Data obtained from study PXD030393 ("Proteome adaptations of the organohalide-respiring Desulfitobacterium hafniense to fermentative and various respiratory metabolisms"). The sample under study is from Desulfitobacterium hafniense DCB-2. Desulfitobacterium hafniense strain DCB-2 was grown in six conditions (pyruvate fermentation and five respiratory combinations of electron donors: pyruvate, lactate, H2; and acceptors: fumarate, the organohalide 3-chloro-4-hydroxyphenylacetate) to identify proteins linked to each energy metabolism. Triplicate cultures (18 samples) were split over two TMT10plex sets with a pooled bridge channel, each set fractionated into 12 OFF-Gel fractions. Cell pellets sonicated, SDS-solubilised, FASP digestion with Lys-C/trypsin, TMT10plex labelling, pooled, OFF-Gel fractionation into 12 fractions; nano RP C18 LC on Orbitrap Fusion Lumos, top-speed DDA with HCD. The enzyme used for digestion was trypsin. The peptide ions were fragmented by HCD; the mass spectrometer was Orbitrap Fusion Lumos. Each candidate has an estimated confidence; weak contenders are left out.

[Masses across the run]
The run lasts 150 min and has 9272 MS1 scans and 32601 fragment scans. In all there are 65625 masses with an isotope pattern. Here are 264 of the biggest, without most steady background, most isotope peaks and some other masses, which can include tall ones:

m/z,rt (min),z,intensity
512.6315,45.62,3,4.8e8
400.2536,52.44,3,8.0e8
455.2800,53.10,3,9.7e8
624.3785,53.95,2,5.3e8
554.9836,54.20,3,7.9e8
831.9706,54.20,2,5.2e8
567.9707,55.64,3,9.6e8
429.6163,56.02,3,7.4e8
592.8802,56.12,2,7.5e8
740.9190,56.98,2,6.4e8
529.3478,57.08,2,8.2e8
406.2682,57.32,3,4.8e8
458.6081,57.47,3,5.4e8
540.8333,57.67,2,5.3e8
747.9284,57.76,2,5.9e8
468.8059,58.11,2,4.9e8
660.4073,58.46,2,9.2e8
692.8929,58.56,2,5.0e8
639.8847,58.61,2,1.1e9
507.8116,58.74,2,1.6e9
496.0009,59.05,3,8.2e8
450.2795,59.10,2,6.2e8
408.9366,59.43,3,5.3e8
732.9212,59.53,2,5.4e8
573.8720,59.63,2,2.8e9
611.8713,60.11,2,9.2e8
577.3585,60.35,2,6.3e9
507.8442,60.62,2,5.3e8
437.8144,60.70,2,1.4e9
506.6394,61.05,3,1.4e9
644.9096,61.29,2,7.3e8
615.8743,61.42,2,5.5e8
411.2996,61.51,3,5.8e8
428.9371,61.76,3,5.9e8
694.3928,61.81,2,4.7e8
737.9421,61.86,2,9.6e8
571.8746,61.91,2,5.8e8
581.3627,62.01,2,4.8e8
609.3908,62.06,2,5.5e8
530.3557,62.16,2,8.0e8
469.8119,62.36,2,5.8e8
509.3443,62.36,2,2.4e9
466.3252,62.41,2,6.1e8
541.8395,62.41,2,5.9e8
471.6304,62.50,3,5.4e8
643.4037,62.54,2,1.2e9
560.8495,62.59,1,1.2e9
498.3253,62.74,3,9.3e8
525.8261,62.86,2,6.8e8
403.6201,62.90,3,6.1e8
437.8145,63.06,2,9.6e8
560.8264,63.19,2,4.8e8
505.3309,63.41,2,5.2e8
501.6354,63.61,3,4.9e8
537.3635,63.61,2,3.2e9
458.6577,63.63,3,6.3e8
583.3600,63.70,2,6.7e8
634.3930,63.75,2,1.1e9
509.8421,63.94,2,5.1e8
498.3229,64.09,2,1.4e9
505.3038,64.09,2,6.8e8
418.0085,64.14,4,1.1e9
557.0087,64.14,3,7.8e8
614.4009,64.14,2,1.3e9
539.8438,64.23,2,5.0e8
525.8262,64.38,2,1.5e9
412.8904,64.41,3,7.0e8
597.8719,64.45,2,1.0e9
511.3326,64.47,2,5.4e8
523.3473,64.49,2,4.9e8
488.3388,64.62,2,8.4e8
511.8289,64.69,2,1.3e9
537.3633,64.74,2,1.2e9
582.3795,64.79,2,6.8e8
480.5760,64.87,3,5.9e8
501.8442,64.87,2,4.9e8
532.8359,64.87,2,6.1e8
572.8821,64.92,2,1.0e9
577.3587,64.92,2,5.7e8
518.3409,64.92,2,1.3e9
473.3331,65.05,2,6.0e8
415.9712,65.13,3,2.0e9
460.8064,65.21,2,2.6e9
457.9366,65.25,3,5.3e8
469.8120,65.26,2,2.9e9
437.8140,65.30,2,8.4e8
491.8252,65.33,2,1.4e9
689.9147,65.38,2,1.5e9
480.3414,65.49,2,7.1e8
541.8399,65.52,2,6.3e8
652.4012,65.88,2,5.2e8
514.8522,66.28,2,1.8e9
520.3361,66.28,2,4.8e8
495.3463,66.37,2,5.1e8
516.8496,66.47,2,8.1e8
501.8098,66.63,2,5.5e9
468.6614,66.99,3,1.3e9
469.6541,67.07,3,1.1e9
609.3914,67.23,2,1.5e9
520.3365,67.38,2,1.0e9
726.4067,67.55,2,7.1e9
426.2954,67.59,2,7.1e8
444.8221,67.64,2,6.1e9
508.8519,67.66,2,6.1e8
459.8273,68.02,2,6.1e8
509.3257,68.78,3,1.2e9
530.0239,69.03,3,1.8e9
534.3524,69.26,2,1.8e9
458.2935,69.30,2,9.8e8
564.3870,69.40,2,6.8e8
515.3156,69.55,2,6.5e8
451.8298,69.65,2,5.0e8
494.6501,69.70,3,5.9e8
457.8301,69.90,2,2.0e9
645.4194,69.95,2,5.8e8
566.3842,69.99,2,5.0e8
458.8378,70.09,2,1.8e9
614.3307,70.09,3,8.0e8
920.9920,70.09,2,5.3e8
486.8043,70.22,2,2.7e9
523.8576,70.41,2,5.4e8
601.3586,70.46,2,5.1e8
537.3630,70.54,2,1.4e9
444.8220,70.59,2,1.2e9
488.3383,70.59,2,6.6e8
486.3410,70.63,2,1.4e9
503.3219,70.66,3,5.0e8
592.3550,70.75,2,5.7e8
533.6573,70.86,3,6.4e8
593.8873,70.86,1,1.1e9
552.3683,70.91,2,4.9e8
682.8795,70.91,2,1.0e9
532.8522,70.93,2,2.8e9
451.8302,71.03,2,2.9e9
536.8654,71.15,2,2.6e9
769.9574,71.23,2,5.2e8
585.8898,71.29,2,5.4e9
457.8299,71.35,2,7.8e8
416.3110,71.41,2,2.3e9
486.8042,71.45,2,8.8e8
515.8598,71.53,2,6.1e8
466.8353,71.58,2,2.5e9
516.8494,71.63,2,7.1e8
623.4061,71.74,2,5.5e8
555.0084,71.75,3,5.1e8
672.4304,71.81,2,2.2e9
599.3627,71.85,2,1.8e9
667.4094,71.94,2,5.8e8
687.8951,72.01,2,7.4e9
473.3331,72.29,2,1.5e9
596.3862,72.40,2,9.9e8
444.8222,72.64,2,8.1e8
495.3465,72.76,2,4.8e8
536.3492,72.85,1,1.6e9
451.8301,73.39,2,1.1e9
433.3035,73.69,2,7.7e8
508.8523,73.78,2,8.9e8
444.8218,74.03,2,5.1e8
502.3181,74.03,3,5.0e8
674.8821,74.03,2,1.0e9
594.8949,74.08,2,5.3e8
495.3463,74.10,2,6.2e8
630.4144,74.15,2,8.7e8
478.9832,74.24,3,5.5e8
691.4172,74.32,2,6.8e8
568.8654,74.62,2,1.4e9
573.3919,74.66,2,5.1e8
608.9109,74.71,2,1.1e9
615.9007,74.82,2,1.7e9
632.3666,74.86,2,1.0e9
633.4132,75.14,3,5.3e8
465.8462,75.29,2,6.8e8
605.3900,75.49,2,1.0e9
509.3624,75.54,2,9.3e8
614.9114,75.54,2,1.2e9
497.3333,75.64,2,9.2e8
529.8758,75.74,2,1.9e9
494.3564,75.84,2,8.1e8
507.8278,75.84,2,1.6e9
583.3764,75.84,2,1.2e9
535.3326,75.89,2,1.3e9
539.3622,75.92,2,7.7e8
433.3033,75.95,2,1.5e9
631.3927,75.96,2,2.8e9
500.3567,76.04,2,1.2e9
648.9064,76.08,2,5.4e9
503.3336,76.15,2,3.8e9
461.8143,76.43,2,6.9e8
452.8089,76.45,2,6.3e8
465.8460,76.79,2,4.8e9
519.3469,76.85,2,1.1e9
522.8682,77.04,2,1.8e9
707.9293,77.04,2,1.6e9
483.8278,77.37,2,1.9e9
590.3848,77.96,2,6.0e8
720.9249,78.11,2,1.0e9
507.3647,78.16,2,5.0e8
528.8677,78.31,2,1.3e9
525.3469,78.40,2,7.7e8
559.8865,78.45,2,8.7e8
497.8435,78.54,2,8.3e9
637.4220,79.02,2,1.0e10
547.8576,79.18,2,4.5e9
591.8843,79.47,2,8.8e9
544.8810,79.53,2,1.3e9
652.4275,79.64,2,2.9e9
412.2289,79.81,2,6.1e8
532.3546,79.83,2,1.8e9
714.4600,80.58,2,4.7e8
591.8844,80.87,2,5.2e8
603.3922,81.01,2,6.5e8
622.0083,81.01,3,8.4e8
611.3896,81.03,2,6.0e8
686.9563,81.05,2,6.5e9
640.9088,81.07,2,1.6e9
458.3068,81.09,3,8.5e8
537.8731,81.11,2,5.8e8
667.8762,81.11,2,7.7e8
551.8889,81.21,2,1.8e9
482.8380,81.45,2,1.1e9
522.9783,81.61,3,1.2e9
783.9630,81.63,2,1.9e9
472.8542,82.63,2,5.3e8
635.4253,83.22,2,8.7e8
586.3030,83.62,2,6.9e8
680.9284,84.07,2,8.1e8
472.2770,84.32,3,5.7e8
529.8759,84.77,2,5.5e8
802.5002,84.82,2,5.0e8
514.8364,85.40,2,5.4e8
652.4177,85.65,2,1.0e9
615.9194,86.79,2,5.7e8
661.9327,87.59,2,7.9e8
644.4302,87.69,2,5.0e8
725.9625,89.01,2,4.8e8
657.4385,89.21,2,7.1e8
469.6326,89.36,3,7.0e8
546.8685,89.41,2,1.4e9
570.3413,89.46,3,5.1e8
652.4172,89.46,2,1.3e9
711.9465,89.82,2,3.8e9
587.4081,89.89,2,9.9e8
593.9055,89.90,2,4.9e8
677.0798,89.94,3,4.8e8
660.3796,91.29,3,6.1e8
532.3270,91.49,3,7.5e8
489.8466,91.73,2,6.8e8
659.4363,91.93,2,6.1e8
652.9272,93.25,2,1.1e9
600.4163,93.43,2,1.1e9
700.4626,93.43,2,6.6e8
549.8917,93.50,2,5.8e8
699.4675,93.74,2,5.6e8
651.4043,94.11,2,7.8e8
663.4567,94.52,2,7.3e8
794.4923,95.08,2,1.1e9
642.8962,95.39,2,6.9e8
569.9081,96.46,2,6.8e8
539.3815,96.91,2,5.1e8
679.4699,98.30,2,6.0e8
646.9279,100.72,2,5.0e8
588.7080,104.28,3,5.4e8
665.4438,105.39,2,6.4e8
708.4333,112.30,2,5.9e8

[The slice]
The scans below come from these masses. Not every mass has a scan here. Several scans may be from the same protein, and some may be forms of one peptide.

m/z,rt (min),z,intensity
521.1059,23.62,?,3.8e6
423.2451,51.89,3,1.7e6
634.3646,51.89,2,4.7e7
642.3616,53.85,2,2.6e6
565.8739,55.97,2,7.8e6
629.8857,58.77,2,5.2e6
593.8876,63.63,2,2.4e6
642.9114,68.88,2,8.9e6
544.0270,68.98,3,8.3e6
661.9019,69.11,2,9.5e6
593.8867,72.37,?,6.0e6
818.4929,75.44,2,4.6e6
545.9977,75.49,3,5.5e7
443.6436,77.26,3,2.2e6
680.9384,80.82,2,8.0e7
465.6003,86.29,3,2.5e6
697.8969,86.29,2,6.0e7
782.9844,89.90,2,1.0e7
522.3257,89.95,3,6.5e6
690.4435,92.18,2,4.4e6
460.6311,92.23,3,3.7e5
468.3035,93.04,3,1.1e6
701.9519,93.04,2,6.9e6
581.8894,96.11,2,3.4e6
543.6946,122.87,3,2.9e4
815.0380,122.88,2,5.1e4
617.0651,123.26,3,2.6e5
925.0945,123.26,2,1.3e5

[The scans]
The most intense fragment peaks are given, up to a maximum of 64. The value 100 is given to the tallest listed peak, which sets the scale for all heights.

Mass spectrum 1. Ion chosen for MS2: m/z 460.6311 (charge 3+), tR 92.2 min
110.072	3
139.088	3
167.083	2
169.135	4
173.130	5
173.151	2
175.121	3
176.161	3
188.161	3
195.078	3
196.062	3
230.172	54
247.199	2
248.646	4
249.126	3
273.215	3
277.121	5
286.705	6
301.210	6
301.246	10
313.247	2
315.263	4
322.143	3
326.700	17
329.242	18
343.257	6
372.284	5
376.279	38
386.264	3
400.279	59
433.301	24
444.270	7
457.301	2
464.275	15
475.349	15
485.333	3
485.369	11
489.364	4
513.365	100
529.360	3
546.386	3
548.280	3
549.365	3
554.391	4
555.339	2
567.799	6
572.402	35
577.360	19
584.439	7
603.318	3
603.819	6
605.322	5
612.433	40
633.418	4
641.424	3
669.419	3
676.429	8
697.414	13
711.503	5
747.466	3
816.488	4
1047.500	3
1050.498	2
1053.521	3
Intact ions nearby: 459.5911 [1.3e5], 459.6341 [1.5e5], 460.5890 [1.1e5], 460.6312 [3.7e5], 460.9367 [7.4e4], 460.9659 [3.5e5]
Interpretation: (tmt)-AYIVASLGK(tmt)
Estimated probability: 0.99
Fragment assignments:
- 376.279: y1
- 433.301: y2
- 546.386: y3
- 633.418: y4
- 301.210: b1
- 464.275: b2
- 577.360: b3
- 676.429: b4
- 747.466: b5
- 529.360: y3-NH3
- 816.488: b6-H2O
- 273.215: a1
- 549.365: a3
- 230.172: tag ion

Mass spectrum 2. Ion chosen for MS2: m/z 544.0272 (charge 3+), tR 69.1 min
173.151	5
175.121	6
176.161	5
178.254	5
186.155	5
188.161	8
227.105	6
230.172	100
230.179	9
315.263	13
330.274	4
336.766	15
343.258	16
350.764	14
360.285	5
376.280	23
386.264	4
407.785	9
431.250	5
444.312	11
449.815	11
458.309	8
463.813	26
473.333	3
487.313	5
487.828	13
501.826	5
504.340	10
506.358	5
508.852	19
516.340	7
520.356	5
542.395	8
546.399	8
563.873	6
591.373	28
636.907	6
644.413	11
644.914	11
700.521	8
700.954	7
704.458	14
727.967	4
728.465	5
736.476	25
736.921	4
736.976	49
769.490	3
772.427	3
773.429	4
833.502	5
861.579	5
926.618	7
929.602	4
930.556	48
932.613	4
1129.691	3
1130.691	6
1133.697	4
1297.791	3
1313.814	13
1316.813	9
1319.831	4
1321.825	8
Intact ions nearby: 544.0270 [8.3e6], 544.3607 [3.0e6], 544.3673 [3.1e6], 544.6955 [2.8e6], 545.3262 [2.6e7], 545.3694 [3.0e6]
Interpretation: (tmt)-LK(tmt)PEISQK(tmt)
Estimated probability: 0.99
Fragment assignments:
- 376.280: y1
- 504.340: y2
- 591.373: y3
- 704.458: y4
- 833.502: y5
- 930.556: y6
- 644.413: y7^2
- 343.258: b1
- 700.521: b2
- 350.764: b2^2
- 926.618: b4
- 463.813: b4^2
- 520.356: b5^2
- 563.873: b6^2
- 487.313: y2-NH3
- 315.263: a1
- 230.172: tag ion
- 644.914: y7^2 13C

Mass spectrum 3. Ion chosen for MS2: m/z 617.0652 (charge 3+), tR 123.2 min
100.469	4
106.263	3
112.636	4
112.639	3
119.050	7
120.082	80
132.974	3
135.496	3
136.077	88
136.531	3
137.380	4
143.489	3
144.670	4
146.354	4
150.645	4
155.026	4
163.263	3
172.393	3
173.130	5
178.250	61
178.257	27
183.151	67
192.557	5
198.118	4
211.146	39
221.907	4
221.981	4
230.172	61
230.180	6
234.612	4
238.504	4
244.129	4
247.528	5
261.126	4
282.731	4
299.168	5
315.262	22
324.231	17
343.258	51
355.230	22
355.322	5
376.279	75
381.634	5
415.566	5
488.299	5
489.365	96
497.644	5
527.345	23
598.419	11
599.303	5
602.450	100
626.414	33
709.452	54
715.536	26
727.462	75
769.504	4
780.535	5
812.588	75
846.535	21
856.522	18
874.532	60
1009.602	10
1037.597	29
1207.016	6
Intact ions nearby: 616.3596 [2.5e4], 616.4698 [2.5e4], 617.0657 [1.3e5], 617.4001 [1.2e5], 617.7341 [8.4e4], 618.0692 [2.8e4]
Interpretation: (tmt)-LPSVTFYPIILK(tmt)
Estimated probability: 0.99
Fragment assignments:
- 376.279: y1
- 489.365: y2
- 602.450: y3
- 715.536: y4
- 812.588: y5
- 343.258: b1
- 527.345: b3
- 626.414: b4
- 727.462: b5
- 874.532: b6
- 1037.597: b7
- 709.452: b5-H2O
- 856.522: b6-H2O
- 315.262: a1
- 598.419: a4
- 846.535: a6
- 1009.602: a7
- 183.151: PI-CO internal
- 211.146: PI internal
- 261.126: YP internal
- 324.231: PII internal
- 120.082: imm F
- 136.077: imm Y
- 230.172: tag ion

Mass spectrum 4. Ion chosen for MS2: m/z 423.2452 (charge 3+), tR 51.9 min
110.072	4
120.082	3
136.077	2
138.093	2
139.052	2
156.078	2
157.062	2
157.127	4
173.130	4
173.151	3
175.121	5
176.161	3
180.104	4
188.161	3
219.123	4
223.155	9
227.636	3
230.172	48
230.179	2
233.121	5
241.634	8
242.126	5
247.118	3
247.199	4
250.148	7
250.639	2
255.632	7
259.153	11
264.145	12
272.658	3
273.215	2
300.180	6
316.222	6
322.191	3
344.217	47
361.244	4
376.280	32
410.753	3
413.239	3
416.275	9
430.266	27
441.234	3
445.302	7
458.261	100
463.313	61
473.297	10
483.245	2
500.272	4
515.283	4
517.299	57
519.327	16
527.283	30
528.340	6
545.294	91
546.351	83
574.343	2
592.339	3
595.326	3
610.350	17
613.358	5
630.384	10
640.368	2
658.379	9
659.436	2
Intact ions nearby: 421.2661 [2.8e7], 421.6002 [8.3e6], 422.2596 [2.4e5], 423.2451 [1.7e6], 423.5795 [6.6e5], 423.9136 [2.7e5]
Interpretation: (tmt)-NNSIM(ox)SK(tmt)
Estimated probability: 0.99
Fragment assignments:
- 376.280: y1
- 463.313: y2
- 610.350: y3
- 344.217: b1
- 458.261: b2
- 545.294: b3
- 658.379: b4
- 445.302: y2-H2O
- 223.155: y2-H2O^2
- 546.351: y3-CH4SO
- 592.339: y3-H2O
- 659.436: y4-CH4SO
- 441.234: b2-NH3
- 527.283: b3-H2O
- 640.368: b4-H2O
- 316.222: a1
- 430.266: a2
- 517.299: a3
- 630.384: a4
- 230.172: tag ion

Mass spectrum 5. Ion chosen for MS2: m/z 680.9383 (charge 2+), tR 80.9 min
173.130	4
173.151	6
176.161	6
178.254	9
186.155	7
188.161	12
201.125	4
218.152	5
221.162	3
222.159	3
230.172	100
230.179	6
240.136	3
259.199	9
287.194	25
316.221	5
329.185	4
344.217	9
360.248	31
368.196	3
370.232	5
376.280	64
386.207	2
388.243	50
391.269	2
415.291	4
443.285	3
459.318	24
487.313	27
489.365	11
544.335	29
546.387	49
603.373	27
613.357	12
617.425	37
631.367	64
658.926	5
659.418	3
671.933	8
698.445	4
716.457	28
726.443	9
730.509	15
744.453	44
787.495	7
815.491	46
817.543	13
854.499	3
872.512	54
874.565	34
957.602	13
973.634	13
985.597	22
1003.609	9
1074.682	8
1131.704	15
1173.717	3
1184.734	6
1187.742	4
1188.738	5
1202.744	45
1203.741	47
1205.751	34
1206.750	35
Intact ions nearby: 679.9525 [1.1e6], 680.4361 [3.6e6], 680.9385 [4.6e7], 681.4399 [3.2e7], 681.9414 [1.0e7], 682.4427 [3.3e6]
Interpretation: (tmt)-GTVGSLAGIK(tmt)
Estimated probability: 0.99
Fragment assignments:
- 376.280: y1
- 489.365: y2
- 546.387: y3
- 617.425: y4
- 730.509: y5
- 817.543: y6
- 874.565: y7
- 973.634: y8
- 1074.682: y9
- 287.194: b1
- 388.243: b2
- 487.313: b3
- 544.335: b4
- 631.367: b5
- 744.453: b6
- 815.491: b7
- 872.512: b8
- 985.597: b9
- 370.232: b2-H2O
- 613.357: b5-H2O
- 726.443: b6-H2O
- 854.499: b8-H2O
- 259.199: a1
- 360.248: a2
- 459.318: a3
- 603.373: a5
- 716.457: a6
- 787.495: a7
- 957.602: a9
- 671.933: parent-H2O^2
- 173.130: TV-CO internal
- 201.125: TV internal
- 329.185: GSLA internal
- 230.172: tag ion

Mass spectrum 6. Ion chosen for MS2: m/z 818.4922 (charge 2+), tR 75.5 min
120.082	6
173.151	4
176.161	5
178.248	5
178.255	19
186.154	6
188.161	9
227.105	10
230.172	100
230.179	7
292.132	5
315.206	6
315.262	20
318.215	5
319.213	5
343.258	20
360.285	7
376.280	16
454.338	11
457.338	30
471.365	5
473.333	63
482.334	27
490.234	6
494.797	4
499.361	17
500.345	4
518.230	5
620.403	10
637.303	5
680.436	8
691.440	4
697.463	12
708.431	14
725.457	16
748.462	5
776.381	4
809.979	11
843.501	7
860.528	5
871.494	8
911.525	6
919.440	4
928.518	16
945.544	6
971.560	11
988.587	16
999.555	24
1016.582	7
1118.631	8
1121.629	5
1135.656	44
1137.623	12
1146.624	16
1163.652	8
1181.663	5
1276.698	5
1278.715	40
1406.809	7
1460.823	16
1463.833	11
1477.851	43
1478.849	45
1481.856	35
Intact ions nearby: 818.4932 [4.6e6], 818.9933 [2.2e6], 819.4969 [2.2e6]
Interpretation: (tmt)-IRPEYGAFPK(tmt)
Estimated probability: 0.99
Fragment assignments:
- 376.280: y1
- 473.333: y2
- 620.403: y3
- 691.440: y4
- 748.462: y5
- 911.525: y6
- 1137.623: y8
- 343.258: b1
- 499.361: b2
- 725.457: b4
- 945.544: b6
- 1016.582: b7
- 1163.652: b8
- 1276.698: y9-NH3
- 482.334: b2-NH3
- 708.431: b4-NH3
- 871.494: b5-NH3
- 928.518: b6-NH3
- 999.555: b7-NH3
- 1146.624: b8-NH3
- 315.262: a1
- 471.365: a2
- 697.463: a4
- 988.587: a7
- 1135.656: a8
- 809.979: parent-NH3^2
- 292.132: YGA internal
- 518.230: PEYGA internal
- 120.082: imm F
- 230.172: tag ion

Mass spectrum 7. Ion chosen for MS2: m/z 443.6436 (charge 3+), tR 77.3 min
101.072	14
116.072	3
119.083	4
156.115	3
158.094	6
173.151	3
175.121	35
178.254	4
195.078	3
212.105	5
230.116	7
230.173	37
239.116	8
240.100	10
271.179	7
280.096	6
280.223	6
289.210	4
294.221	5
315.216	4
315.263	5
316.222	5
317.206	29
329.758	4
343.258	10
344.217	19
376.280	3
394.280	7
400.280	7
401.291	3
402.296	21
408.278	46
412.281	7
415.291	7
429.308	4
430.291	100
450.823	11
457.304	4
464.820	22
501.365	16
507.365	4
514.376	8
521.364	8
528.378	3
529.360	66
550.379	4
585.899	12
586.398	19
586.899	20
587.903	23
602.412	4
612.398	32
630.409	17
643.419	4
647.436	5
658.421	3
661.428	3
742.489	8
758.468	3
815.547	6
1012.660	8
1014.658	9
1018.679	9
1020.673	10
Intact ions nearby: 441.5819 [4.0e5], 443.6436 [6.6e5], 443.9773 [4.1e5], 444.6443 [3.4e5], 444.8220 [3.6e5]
Interpretation: (tmt)-K(tmt)VEIILR
Estimated probability: 0.50
Other possibilities: (tmt)-K(tmt)VELLLR (confidence 0.50)
These differ only by I and L, which have the same mass.
Fragment assignments (top candidate):
- 175.121: y1
- 401.291: y3
- 514.376: y4
- 643.419: y5
- 742.489: y6
- 294.221: b1^2
- 815.547: b3
- 408.278: b3^2
- 464.820: b4^2
- 521.364: b5^2
- 158.094: y1-NH3
- 271.179: y2-NH3
- 230.173: tag ion

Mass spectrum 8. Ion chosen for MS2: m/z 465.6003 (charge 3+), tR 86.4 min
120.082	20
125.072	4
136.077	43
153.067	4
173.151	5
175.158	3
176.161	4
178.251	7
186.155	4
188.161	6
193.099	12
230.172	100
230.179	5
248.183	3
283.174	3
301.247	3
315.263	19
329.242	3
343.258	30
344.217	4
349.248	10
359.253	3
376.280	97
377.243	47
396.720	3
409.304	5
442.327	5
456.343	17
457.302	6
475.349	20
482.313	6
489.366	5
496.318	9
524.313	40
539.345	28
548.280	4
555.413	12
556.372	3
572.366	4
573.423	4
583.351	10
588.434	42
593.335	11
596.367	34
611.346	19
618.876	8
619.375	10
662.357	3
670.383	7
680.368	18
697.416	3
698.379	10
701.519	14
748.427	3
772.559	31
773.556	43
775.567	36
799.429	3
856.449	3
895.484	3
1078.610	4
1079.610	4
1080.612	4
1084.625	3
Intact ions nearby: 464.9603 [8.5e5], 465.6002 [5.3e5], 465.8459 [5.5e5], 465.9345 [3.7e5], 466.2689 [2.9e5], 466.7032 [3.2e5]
Interpretation: (tmt)-FFSSTGYK(tmt)
Estimated probability: 0.99
Fragment assignments:
- 376.280: y1
- 539.345: y2
- 596.367: y3
- 697.416: y4
- 377.243: b1
- 524.313: b2
- 611.346: b3
- 698.379: b4
- 799.429: b5
- 856.449: b6
- 359.253: y1-NH3
- 593.335: b3-H2O
- 680.368: b4-H2O
- 349.248: a1
- 496.318: a2
- 583.351: a3
- 670.383: a4
- 120.082: imm F
- 136.077: imm Y
- 230.172: tag ion

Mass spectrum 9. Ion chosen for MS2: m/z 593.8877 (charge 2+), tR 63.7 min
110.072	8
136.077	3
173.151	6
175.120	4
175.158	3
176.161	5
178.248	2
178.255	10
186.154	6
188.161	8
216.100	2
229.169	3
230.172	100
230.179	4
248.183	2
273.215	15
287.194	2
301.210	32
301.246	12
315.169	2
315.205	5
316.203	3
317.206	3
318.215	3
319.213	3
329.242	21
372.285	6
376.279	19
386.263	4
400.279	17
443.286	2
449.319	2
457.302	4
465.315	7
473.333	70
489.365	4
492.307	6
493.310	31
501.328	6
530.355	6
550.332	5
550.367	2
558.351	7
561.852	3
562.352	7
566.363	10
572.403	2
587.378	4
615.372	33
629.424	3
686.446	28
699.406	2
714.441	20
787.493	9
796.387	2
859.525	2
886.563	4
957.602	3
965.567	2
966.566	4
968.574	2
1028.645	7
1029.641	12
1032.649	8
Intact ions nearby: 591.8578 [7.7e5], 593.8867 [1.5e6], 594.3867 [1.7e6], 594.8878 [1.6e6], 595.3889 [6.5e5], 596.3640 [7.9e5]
Interpretation: (tmt)-GINTVPK(tmt)
Estimated probability: 0.50
Other possibilities: (tmt)-GITNVPK(tmt) (confidence 0.45)
The order of two neighbouring residues is in doubt.
Fragment assignments (top candidate):
- 376.279: y1
- 473.333: y2
- 572.403: y3
- 787.493: y5
- 287.194: b1
- 400.279: b2
- 615.372: b4
- 714.441: b5
- 372.285: a2
- 587.378: a4
- 686.446: a5
- 315.169: NTV internal
- 230.172: tag ion

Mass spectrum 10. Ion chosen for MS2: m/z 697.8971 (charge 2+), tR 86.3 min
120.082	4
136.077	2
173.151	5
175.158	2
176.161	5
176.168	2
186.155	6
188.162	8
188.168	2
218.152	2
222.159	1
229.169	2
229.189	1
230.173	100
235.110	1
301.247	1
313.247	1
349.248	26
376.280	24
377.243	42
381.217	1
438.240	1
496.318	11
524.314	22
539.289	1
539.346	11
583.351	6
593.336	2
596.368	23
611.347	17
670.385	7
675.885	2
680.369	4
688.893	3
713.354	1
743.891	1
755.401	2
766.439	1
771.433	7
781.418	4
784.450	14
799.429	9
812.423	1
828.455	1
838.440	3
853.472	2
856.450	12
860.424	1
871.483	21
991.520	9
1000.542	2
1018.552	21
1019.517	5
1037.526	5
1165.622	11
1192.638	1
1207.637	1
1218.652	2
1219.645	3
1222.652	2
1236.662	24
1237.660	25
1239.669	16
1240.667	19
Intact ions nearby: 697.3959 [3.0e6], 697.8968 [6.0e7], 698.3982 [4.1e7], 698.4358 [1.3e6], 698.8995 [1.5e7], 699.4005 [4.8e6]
The same neutral mass as scan 8, in a different charge state and at about the same time. Recurring here: that scan's b1, b2, b3, b5, b6, y1, y2 and y3.
Interpretation: (tmt)-FFSSTGYK(tmt)
Estimated probability: 0.99
Fragment assignments:
- 376.280: y1
- 539.346: y2
- 596.368: y3
- 784.450: y5
- 871.483: y6
- 1018.552: y7
- 377.243: b1
- 524.314: b2
- 611.347: b3
- 799.429: b5
- 856.450: b6
- 1019.517: b7
- 766.439: y5-H2O
- 853.472: y6-H2O
- 1000.542: y7-H2O
- 593.336: b3-H2O
- 680.369: b4-H2O
- 781.418: b5-H2O
- 838.440: b6-H2O
- 349.248: a1
- 496.318: a2
- 583.351: a3
- 771.433: a5
- 828.455: a6
- 991.520: a7
- 688.893: parent-H2O^2
- 235.110: FS internal
- 120.082: imm F
- 136.077: imm Y
- 230.173: tag ion

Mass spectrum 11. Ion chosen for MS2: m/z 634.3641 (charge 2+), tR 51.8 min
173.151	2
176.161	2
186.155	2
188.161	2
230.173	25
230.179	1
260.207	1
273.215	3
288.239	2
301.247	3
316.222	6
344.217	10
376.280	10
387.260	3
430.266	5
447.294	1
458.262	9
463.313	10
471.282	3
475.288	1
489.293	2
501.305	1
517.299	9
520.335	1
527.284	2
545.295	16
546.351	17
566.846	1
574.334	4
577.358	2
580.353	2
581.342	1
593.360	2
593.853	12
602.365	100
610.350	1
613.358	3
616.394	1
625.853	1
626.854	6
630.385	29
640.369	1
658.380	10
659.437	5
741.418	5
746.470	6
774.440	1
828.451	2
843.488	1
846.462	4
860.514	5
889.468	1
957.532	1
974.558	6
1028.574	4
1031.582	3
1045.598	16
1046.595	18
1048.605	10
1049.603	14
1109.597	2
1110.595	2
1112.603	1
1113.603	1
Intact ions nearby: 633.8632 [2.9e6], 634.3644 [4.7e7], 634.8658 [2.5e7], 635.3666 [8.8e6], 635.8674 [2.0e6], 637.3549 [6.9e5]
The same neutral mass as scan 4, at another charge and at about the same time. The peaks in common include scan 4's b1, b2, b3, b4, y1, y2 and y3.
Interpretation: (tmt)-NNSIM(ox)SK(tmt)
Estimated probability: 0.99
Fragment assignments:
- 376.280: y1
- 463.313: y2
- 610.350: y3
- 344.217: b1
- 458.262: b2
- 545.295: b3
- 658.380: b4
- 546.351: y3-CH4SO
- 659.437: y4-CH4SO
- 746.470: y5-CH4SO
- 860.514: y6-CH4SO
- 527.284: b3-H2O
- 640.369: b4-H2O
- 741.418: b5-CH4SO
- 828.451: b6-CH4SO
- 316.222: a1
- 430.266: a2
- 517.299: a3
- 630.385: a4
- 602.365: parent-CH4SO^2
- 625.853: parent-NH3^2
- 230.173: tag ion

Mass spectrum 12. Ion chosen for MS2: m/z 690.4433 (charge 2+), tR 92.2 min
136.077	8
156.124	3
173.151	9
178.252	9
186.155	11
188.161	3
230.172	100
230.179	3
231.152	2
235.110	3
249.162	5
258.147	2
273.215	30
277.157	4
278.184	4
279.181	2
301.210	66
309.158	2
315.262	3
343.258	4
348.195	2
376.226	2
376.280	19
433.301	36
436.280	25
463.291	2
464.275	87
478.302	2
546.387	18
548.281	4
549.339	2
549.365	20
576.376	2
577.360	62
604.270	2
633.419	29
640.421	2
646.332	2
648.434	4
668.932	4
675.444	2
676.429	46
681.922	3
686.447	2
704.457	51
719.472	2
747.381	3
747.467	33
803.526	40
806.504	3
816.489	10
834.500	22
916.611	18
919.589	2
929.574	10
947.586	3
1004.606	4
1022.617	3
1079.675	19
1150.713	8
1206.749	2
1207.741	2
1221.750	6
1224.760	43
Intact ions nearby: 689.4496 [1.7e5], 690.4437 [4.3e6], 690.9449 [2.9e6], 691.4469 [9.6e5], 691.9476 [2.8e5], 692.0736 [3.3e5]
The same neutral mass as scan 1, at another charge and at about the same time. Shared peaks include that scan's b2, b3, b4, b5, y1, y2, y3 and y4.
Interpretation: (tmt)-AYIVASLGK(tmt)
Estimated probability: 0.99
Fragment assignments:
- 376.280: y1
- 433.301: y2
- 546.387: y3
- 633.419: y4
- 704.457: y5
- 803.526: y6
- 916.611: y7
- 1079.675: y8
- 301.210: b1
- 464.275: b2
- 577.360: b3
- 676.429: b4
- 747.467: b5
- 834.500: b6
- 947.586: b7
- 1004.606: b8
- 686.447: y5-H2O
- 816.489: b6-H2O
- 929.574: b7-H2O
- 273.215: a1
- 436.280: a2
- 549.365: a3
- 648.434: a4
- 719.472: a5
- 806.504: a6
- 919.589: a7
- 249.162: YI-CO internal
- 258.147: VAS internal
- 277.157: YI internal
- 376.226: YIV internal
- 136.077: imm Y
- 230.172: tag ion

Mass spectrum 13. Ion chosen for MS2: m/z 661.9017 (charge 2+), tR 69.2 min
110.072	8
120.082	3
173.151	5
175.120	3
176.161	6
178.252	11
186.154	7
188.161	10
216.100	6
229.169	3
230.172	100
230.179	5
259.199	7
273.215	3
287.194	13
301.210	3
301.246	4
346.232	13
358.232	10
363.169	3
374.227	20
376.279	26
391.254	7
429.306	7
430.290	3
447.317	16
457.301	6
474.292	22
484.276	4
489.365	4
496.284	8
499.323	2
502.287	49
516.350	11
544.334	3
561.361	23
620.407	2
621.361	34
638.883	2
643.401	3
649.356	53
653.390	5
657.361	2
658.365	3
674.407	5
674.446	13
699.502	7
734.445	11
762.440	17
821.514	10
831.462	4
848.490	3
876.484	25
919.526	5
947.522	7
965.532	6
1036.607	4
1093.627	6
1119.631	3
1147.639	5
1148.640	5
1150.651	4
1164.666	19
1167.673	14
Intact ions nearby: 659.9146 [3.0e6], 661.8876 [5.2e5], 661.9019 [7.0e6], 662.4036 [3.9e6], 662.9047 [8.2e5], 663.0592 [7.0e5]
Interpretation: (tmt)-GSQFINAK(tmt)
Estimated probability: 0.99
Fragment assignments:
- 376.279: y1
- 447.317: y2
- 561.361: y3
- 674.446: y4
- 821.514: y5
- 1036.607: y7
- 287.194: b1
- 374.227: b2
- 502.287: b3
- 649.356: b4
- 762.440: b5
- 876.484: b6
- 947.522: b7
- 429.306: y2-H2O
- 430.290: y2-NH3
- 544.334: y3-NH3
- 484.276: b3-H2O
- 259.199: a1
- 346.232: a2
- 474.292: a3
- 621.361: a4
- 734.445: a5
- 848.490: a6
- 919.526: a7
- 653.390: parent-NH3^2
- 216.100: SQ internal
- 363.169: SQF internal
- 120.082: imm F
- 230.172: tag ion

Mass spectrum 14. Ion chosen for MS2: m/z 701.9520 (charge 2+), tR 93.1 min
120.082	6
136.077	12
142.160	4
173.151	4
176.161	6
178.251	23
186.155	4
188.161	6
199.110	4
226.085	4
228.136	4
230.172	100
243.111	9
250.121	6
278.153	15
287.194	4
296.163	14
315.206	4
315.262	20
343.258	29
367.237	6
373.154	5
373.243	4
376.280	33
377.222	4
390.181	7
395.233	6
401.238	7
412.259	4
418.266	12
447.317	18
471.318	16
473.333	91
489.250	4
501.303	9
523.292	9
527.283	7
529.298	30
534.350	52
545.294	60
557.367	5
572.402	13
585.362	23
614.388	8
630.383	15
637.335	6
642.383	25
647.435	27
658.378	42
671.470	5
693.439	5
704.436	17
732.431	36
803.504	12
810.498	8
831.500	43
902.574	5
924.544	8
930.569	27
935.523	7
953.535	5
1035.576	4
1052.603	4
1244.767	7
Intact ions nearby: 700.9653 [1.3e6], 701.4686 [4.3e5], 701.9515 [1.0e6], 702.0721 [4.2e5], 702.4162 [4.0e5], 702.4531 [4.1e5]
Interpretation: (tmt)-IQNFVVPK(tmt)
Estimated probability: 0.99
Fragment assignments:
- 376.280: y1
- 473.333: y2
- 572.402: y3
- 671.470: y4
- 343.258: b1
- 471.318: b2
- 585.362: b3
- 732.431: b4
- 831.500: b5
- 930.569: b6
- 315.262: a1
- 557.367: a3
- 704.436: a4
- 803.504: a5
- 902.574: a6
- 693.439: parent-NH3^2
- 390.181: QNF internal
- 489.250: QNFV internal
- 120.082: imm F
- 230.172: tag ion

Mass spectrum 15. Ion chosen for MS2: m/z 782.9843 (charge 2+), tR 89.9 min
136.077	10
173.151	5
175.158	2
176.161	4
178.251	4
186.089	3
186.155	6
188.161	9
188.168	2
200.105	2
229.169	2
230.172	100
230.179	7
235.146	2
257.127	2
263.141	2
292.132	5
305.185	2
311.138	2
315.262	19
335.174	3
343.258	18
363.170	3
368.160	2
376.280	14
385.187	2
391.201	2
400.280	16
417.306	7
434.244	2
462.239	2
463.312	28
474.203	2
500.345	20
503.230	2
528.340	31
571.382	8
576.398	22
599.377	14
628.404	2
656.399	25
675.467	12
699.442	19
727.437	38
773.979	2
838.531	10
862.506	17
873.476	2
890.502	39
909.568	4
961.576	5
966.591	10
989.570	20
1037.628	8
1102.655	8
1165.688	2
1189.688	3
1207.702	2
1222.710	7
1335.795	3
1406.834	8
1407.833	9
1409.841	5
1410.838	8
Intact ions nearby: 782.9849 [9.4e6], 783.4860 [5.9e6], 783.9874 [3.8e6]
Interpretation: (tmt)-LGQAGAYVLSK(tmt)
Estimated probability: 0.99
Fragment assignments:
- 376.280: y1
- 463.312: y2
- 576.398: y3
- 675.467: y4
- 838.531: y5
- 909.568: y6
- 966.591: y7
- 1037.628: y8
- 1165.688: y9
- 1222.710: y10
- 343.258: b1
- 400.280: b2
- 528.340: b3
- 599.377: b4
- 656.399: b5
- 727.437: b6
- 890.502: b7
- 989.570: b8
- 1102.655: b9
- 1189.688: b10
- 873.476: b7-NH3
- 315.262: a1
- 500.345: a3
- 571.382: a4
- 628.404: a5
- 699.442: a6
- 862.506: a7
- 961.576: a8
- 773.979: parent-H2O^2
- 186.089: GQ internal
- 200.105: QA internal
- 235.146: YV-CO internal
- 257.127: GQA internal
- 263.141: YV internal
- 292.132: GAY internal
- 363.170: AGAY internal
- 391.201: GAYV internal
- 136.077: imm Y
- 230.172: tag ion

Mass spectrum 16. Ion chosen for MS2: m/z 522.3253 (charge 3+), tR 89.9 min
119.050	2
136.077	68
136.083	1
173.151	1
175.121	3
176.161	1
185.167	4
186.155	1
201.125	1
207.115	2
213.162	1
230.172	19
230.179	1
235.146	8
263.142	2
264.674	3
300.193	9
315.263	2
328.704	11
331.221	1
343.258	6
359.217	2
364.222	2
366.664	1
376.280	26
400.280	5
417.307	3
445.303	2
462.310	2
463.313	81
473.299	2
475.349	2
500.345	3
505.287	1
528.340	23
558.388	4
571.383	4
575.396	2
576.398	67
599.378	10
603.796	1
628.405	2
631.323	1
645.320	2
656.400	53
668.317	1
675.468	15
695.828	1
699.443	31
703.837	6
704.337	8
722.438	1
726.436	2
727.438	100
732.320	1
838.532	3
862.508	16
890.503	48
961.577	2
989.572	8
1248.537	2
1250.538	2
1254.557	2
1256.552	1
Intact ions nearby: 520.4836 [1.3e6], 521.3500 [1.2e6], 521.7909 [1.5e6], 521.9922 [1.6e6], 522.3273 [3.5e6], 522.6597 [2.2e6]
The same neutral mass as scan 15, at another charge and at about the same time. Recurring here: that scan's b6, b7, b8, y1, y2, y3, y4 and y5.
Interpretation: (tmt)-LGQAGAYVLSK(tmt)
Estimated probability: 0.99
Fragment assignments:
- 376.280: y1
- 463.313: y2
- 576.398: y3
- 675.468: y4
- 838.532: y5
- 343.258: b1
- 400.280: b2
- 528.340: b3
- 599.378: b4
- 656.400: b5
- 727.438: b6
- 890.503: b7
- 989.572: b8
- 445.303: y2-H2O
- 558.388: y3-H2O
- 315.263: a1
- 500.345: a3
- 571.383: a4
- 628.405: a5
- 699.443: a6
- 862.508: a7
- 961.577: a8
- 185.167: VL-CO internal
- 201.125: LS internal
- 213.162: VL internal
- 235.146: YV-CO internal
- 263.142: YV internal
- 300.193: VLS internal
- 136.077: imm Y
- 230.172: tag ion

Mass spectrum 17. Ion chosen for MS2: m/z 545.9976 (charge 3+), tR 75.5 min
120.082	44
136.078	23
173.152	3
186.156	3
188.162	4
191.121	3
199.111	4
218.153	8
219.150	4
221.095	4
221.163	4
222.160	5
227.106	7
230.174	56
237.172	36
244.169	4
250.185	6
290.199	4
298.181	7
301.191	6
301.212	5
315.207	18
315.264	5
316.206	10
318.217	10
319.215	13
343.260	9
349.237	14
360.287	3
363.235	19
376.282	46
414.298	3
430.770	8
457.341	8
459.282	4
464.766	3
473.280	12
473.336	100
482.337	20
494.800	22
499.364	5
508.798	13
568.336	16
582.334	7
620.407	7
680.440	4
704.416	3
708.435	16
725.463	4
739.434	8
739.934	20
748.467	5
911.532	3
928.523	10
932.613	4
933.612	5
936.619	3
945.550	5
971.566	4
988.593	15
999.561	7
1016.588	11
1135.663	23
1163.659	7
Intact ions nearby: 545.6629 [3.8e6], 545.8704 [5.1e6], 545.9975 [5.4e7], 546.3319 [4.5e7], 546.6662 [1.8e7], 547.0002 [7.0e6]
Same neutral mass as scan 6, in a different charge state and at about the same time. Recurring here: scan 6's b6, b7, b8, y1, y2, y3, y5 and y6.
Interpretation: (tmt)-IRPEYGAFPK(tmt)
Estimated probability: 0.99
Fragment assignments:
- 376.282: y1
- 473.336: y2
- 237.172: y2^2
- 620.407: y3
- 748.467: y5
- 911.532: y6
- 343.260: b1
- 499.364: b2
- 250.185: b2^2
- 725.463: b4
- 363.235: b4^2
- 945.550: b6
- 473.280: b6^2
- 1016.588: b7
- 508.798: b7^2
- 1163.659: b8
- 582.334: b8^2
- 482.337: b2-NH3
- 290.199: b3-NH3^2
- 708.435: b4-NH3
- 928.523: b6-NH3
- 464.766: b6-NH3^2
- 999.561: b7-NH3
- 315.264: a1
- 988.593: a7
- 1135.663: a8
- 199.111: PE-CO internal
- 221.095: YG internal
- 227.106: PE internal
- 120.082: imm F
- 136.078: imm Y
- 230.174: tag ion

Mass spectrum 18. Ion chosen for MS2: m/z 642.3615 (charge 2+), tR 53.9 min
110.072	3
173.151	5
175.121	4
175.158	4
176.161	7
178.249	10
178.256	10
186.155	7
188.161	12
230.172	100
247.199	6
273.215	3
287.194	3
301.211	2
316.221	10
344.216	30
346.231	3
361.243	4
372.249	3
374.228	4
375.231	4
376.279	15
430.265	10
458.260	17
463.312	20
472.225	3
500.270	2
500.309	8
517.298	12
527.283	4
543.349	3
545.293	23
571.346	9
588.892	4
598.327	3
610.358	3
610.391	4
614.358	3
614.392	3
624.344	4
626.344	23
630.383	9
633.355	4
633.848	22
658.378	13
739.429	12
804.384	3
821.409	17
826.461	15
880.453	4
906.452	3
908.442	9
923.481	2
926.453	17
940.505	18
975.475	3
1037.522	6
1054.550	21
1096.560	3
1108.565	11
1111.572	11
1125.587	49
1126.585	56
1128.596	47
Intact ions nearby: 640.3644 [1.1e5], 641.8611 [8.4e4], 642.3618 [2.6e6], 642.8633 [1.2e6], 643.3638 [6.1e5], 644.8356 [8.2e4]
Compared with scan 4, the neutral mass is about 15.99 Da heavier. The peaks in common include scan 4's b1, b2, b3, b4, y1 and y2. Shifted by that mass: scan 4's y3 to 626.344.
Interpretation: (tmt)-NNSIM(diox)SK(tmt)
Estimated probability: 0.90
Fragment assignments:
- 376.279: y1
- 463.312: y2
- 626.344: y3
- 739.429: y4
- 826.461: y5
- 940.505: y6
- 344.216: b1
- 458.260: b2
- 545.293: b3
- 658.378: b4
- 821.409: b5
- 908.442: b6
- 923.481: y6-NH3
- 527.283: b3-H2O
- 804.384: b5-NH3
- 316.221: a1
- 430.265: a2
- 517.298: a3
- 630.383: a4
- 880.453: a6
- 633.355: parent-H2O^2
- 633.848: parent-NH3^2
- 230.172: tag ion

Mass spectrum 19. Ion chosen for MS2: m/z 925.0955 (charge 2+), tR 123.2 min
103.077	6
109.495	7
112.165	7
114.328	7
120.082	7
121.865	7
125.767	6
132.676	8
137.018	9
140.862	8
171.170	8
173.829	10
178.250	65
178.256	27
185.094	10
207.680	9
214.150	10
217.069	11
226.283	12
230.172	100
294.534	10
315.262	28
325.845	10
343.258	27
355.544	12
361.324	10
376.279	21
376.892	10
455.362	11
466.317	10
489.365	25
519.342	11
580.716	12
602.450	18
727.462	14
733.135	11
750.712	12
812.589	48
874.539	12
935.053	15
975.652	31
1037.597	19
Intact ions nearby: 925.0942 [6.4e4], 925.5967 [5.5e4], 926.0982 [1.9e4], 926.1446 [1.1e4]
Same neutral mass as scan 3, in a different charge state and at about the same time. Shared peaks include that scan's b1, b5, b6, b7, y1, y2, y3 and y5.
Interpretation: (tmt)-LPSVTFYPIILK(tmt)
Estimated probability: 0.99
Fragment assignments:
- 376.279: y1
- 489.365: y2
- 602.450: y3
- 812.589: y5
- 975.652: y6
- 343.258: b1
- 727.462: b5
- 874.539: b6
- 1037.597: b7
- 315.262: a1
- 120.082: imm F
- 230.172: tag ion

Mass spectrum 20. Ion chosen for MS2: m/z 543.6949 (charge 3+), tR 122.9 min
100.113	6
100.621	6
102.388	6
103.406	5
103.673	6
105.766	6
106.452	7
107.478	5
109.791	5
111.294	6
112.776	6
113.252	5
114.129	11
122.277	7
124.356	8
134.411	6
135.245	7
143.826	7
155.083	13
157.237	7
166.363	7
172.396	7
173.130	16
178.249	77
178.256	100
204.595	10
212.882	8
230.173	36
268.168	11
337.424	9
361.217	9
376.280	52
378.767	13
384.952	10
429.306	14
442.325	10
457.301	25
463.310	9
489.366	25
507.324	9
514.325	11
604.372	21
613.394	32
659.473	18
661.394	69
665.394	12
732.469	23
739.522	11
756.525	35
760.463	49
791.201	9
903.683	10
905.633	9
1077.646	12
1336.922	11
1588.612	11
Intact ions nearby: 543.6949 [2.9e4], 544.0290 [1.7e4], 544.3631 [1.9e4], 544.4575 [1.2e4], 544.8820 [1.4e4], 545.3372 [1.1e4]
Interpretation: (tmt)-NLFGVIPGLLK(tmt)
Estimated probability: 0.98
Fragment assignments:
- 376.280: y1
- 489.366: y2
- 659.473: y4
- 756.525: y5
- 378.767: y5^2
- 457.301: b2
- 604.372: b3
- 661.394: b4
- 760.463: b5
- 429.306: a2
- 732.469: a5
- 268.168: IPG internal
- 230.173: tag ion

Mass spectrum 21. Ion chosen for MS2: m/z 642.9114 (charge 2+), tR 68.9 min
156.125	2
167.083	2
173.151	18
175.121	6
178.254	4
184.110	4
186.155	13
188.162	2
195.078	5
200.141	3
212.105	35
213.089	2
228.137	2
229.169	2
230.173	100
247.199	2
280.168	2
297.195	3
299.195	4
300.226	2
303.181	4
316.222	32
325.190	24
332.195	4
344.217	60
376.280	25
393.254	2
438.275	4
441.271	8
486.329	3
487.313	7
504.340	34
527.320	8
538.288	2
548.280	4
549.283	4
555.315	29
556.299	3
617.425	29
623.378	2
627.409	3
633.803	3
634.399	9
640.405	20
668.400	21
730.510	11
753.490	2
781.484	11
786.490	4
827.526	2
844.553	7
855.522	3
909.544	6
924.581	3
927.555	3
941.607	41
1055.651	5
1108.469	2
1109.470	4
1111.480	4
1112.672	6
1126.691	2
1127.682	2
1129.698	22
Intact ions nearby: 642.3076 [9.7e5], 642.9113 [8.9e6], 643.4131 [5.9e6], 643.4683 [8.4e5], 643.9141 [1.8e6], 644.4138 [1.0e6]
Interpretation: (tmt)-NPNIIQK(tmt)
Estimated probability: 0.99
Fragment assignments:
- 376.280: y1
- 504.340: y2
- 617.425: y3
- 730.510: y4
- 844.553: y5
- 941.607: y6
- 344.217: b1
- 441.271: b2
- 555.315: b3
- 668.400: b4
- 781.484: b5
- 909.544: b6
- 486.329: y2-H2O
- 487.313: y2-NH3
- 827.526: y5-NH3
- 924.581: y6-NH3
- 538.288: b3-NH3
- 316.222: a1
- 527.320: a3
- 640.405: a4
- 753.490: a5
- 634.399: parent-NH3^2
- 184.110: PN-CO internal
- 200.141: NI-CO internal
- 212.105: PN internal
- 228.137: NI internal
- 325.190: PNI internal
- 438.275: PNII internal
- 230.173: tag ion

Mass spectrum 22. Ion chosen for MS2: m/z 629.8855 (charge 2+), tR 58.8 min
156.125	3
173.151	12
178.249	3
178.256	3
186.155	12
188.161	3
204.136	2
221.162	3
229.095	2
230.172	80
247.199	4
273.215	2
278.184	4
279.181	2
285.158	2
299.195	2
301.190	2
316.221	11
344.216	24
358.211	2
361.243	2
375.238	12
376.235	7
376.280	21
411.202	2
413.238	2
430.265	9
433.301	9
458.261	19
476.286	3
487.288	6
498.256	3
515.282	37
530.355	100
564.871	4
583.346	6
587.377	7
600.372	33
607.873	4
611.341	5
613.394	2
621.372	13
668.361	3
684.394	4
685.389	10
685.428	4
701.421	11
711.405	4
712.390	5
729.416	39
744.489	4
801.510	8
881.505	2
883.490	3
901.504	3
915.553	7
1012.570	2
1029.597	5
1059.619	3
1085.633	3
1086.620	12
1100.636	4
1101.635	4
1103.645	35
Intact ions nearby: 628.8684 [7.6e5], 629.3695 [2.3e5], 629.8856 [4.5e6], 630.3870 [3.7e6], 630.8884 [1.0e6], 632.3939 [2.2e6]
Interpretation: (tmt)-NNGLTPGK(tmt)
Estimated probability: 0.99
Fragment assignments:
- 376.280: y1
- 433.301: y2
- 530.355: y3
- 744.489: y5
- 801.510: y6
- 915.553: y7
- 344.216: b1
- 458.261: b2
- 515.282: b3
- 729.416: b5
- 883.490: b7
- 613.394: y4-H2O
- 498.256: b3-NH3
- 611.341: b4-NH3
- 711.405: b5-H2O
- 712.390: b5-NH3
- 316.221: a1
- 430.265: a2
- 487.288: a3
- 701.421: a5
- 621.372: parent-NH3^2
- 285.158: NGL internal
- 230.172: tag ion

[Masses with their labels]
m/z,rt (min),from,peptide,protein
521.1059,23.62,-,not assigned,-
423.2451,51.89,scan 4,(tmt)-NNSIM(ox)SK(tmt),NAD-dependent epimerase/dehydratase (B8FVR4)
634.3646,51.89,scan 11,(tmt)-NNSIM(ox)SK(tmt),NAD-dependent epimerase/dehydratase (B8FVR4)
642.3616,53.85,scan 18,(tmt)-NNSIM(diox)SK(tmt),NAD-dependent epimerase/dehydratase (B8FVR4)
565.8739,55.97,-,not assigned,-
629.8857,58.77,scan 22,(tmt)-NNGLTPGK(tmt),NMT1/THI5 like domain protein (B8FWQ8)
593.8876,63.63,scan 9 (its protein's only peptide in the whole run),(tmt)-GINTVPK(tmt) (only a guess),"L-carnitine dehydratase/bile acid-inducible protein F (B8FXK7), if the peptide is right (rests on one peptide)"
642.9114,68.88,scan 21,(tmt)-NPNIIQK(tmt),NMT1/THI5 like domain protein (B8FWQ8)
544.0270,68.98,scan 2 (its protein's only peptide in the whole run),(tmt)-LK(tmt)PEISQK(tmt),"Transcriptional regulator, MarR family (B8G0X2) (rests on one peptide)"
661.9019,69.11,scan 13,(tmt)-GSQFINAK(tmt),Pentapeptide repeat protein (B8FXQ2)
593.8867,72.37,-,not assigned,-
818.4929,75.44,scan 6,(tmt)-IRPEYGAFPK(tmt),NAD-dependent epimerase/dehydratase (B8FVR4)
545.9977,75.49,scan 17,(tmt)-IRPEYGAFPK(tmt),NAD-dependent epimerase/dehydratase (B8FVR4)
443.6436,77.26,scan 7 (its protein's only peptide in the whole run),(tmt)-K(tmt)VEIILR (I or L uncertain),Uncharacterized protein (B8G2P1) (rests on one peptide)
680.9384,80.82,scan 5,(tmt)-GTVGSLAGIK(tmt),glmM
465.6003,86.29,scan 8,(tmt)-FFSSTGYK(tmt),glmM
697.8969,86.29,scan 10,(tmt)-FFSSTGYK(tmt),glmM
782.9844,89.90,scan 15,(tmt)-LGQAGAYVLSK(tmt),glmM
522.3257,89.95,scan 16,(tmt)-LGQAGAYVLSK(tmt),glmM
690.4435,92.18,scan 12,(tmt)-AYIVASLGK(tmt),NMT1/THI5 like domain protein (B8FWQ8)
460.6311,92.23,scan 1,(tmt)-AYIVASLGK(tmt),NMT1/THI5 like domain protein (B8FWQ8)
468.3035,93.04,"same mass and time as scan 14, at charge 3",(tmt)-IQNFVVPK(tmt),4Fe-4S ferredoxin-type domain-containing protein (B8FX06)
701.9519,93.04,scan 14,(tmt)-IQNFVVPK(tmt),4Fe-4S ferredoxin-type domain-containing protein (B8FX06)
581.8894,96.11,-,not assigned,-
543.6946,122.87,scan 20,(tmt)-NLFGVIPGLLK(tmt),4Fe-4S ferredoxin-type domain-containing protein (B8FX06)
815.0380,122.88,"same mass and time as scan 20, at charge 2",(tmt)-NLFGVIPGLLK(tmt),4Fe-4S ferredoxin-type domain-containing protein (B8FX06)
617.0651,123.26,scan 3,(tmt)-LPSVTFYPIILK(tmt),Pentapeptide repeat protein (B8FXQ2)
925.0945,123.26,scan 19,(tmt)-LPSVTFYPIILK(tmt),Pentapeptide repeat protein (B8FXQ2)

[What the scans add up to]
- Scans 1, 12, 21 and 22: 3 peptides of NMT1/THI5 like domain protein (Dhaf_4555, B8FWQ8). These scans cover residues 159-166, 207-215 and 235-241 of its 337 residues.
- Scans 3, 13 and 19: 2 peptides of Pentapeptide repeat protein (Dhaf_4656, B8FXQ2). These scans cover residues 134-141 and 298-309 of its 357 residues.
- Scans 4, 6, 11, 17 and 18: 2 peptides of NAD-dependent epimerase/dehydratase (Dhaf_4463, B8FVR4). These scans cover residues 174-180 and 251-260 of its 285 residues.
- Scans 5, 8, 10, 15 and 16: 3 peptides of Phosphoglucosamine mutase (glmM, Q24NW7). These scans cover residues 26-36, 111-118 and 165-174 of its 445 residues.
- Scans 14 and 20: 2 peptides of 4Fe-4S ferredoxin-type domain-containing protein (Dhaf_0829, B8FX06). These scans cover residues 165-175 and 282-289 of its 382 residues.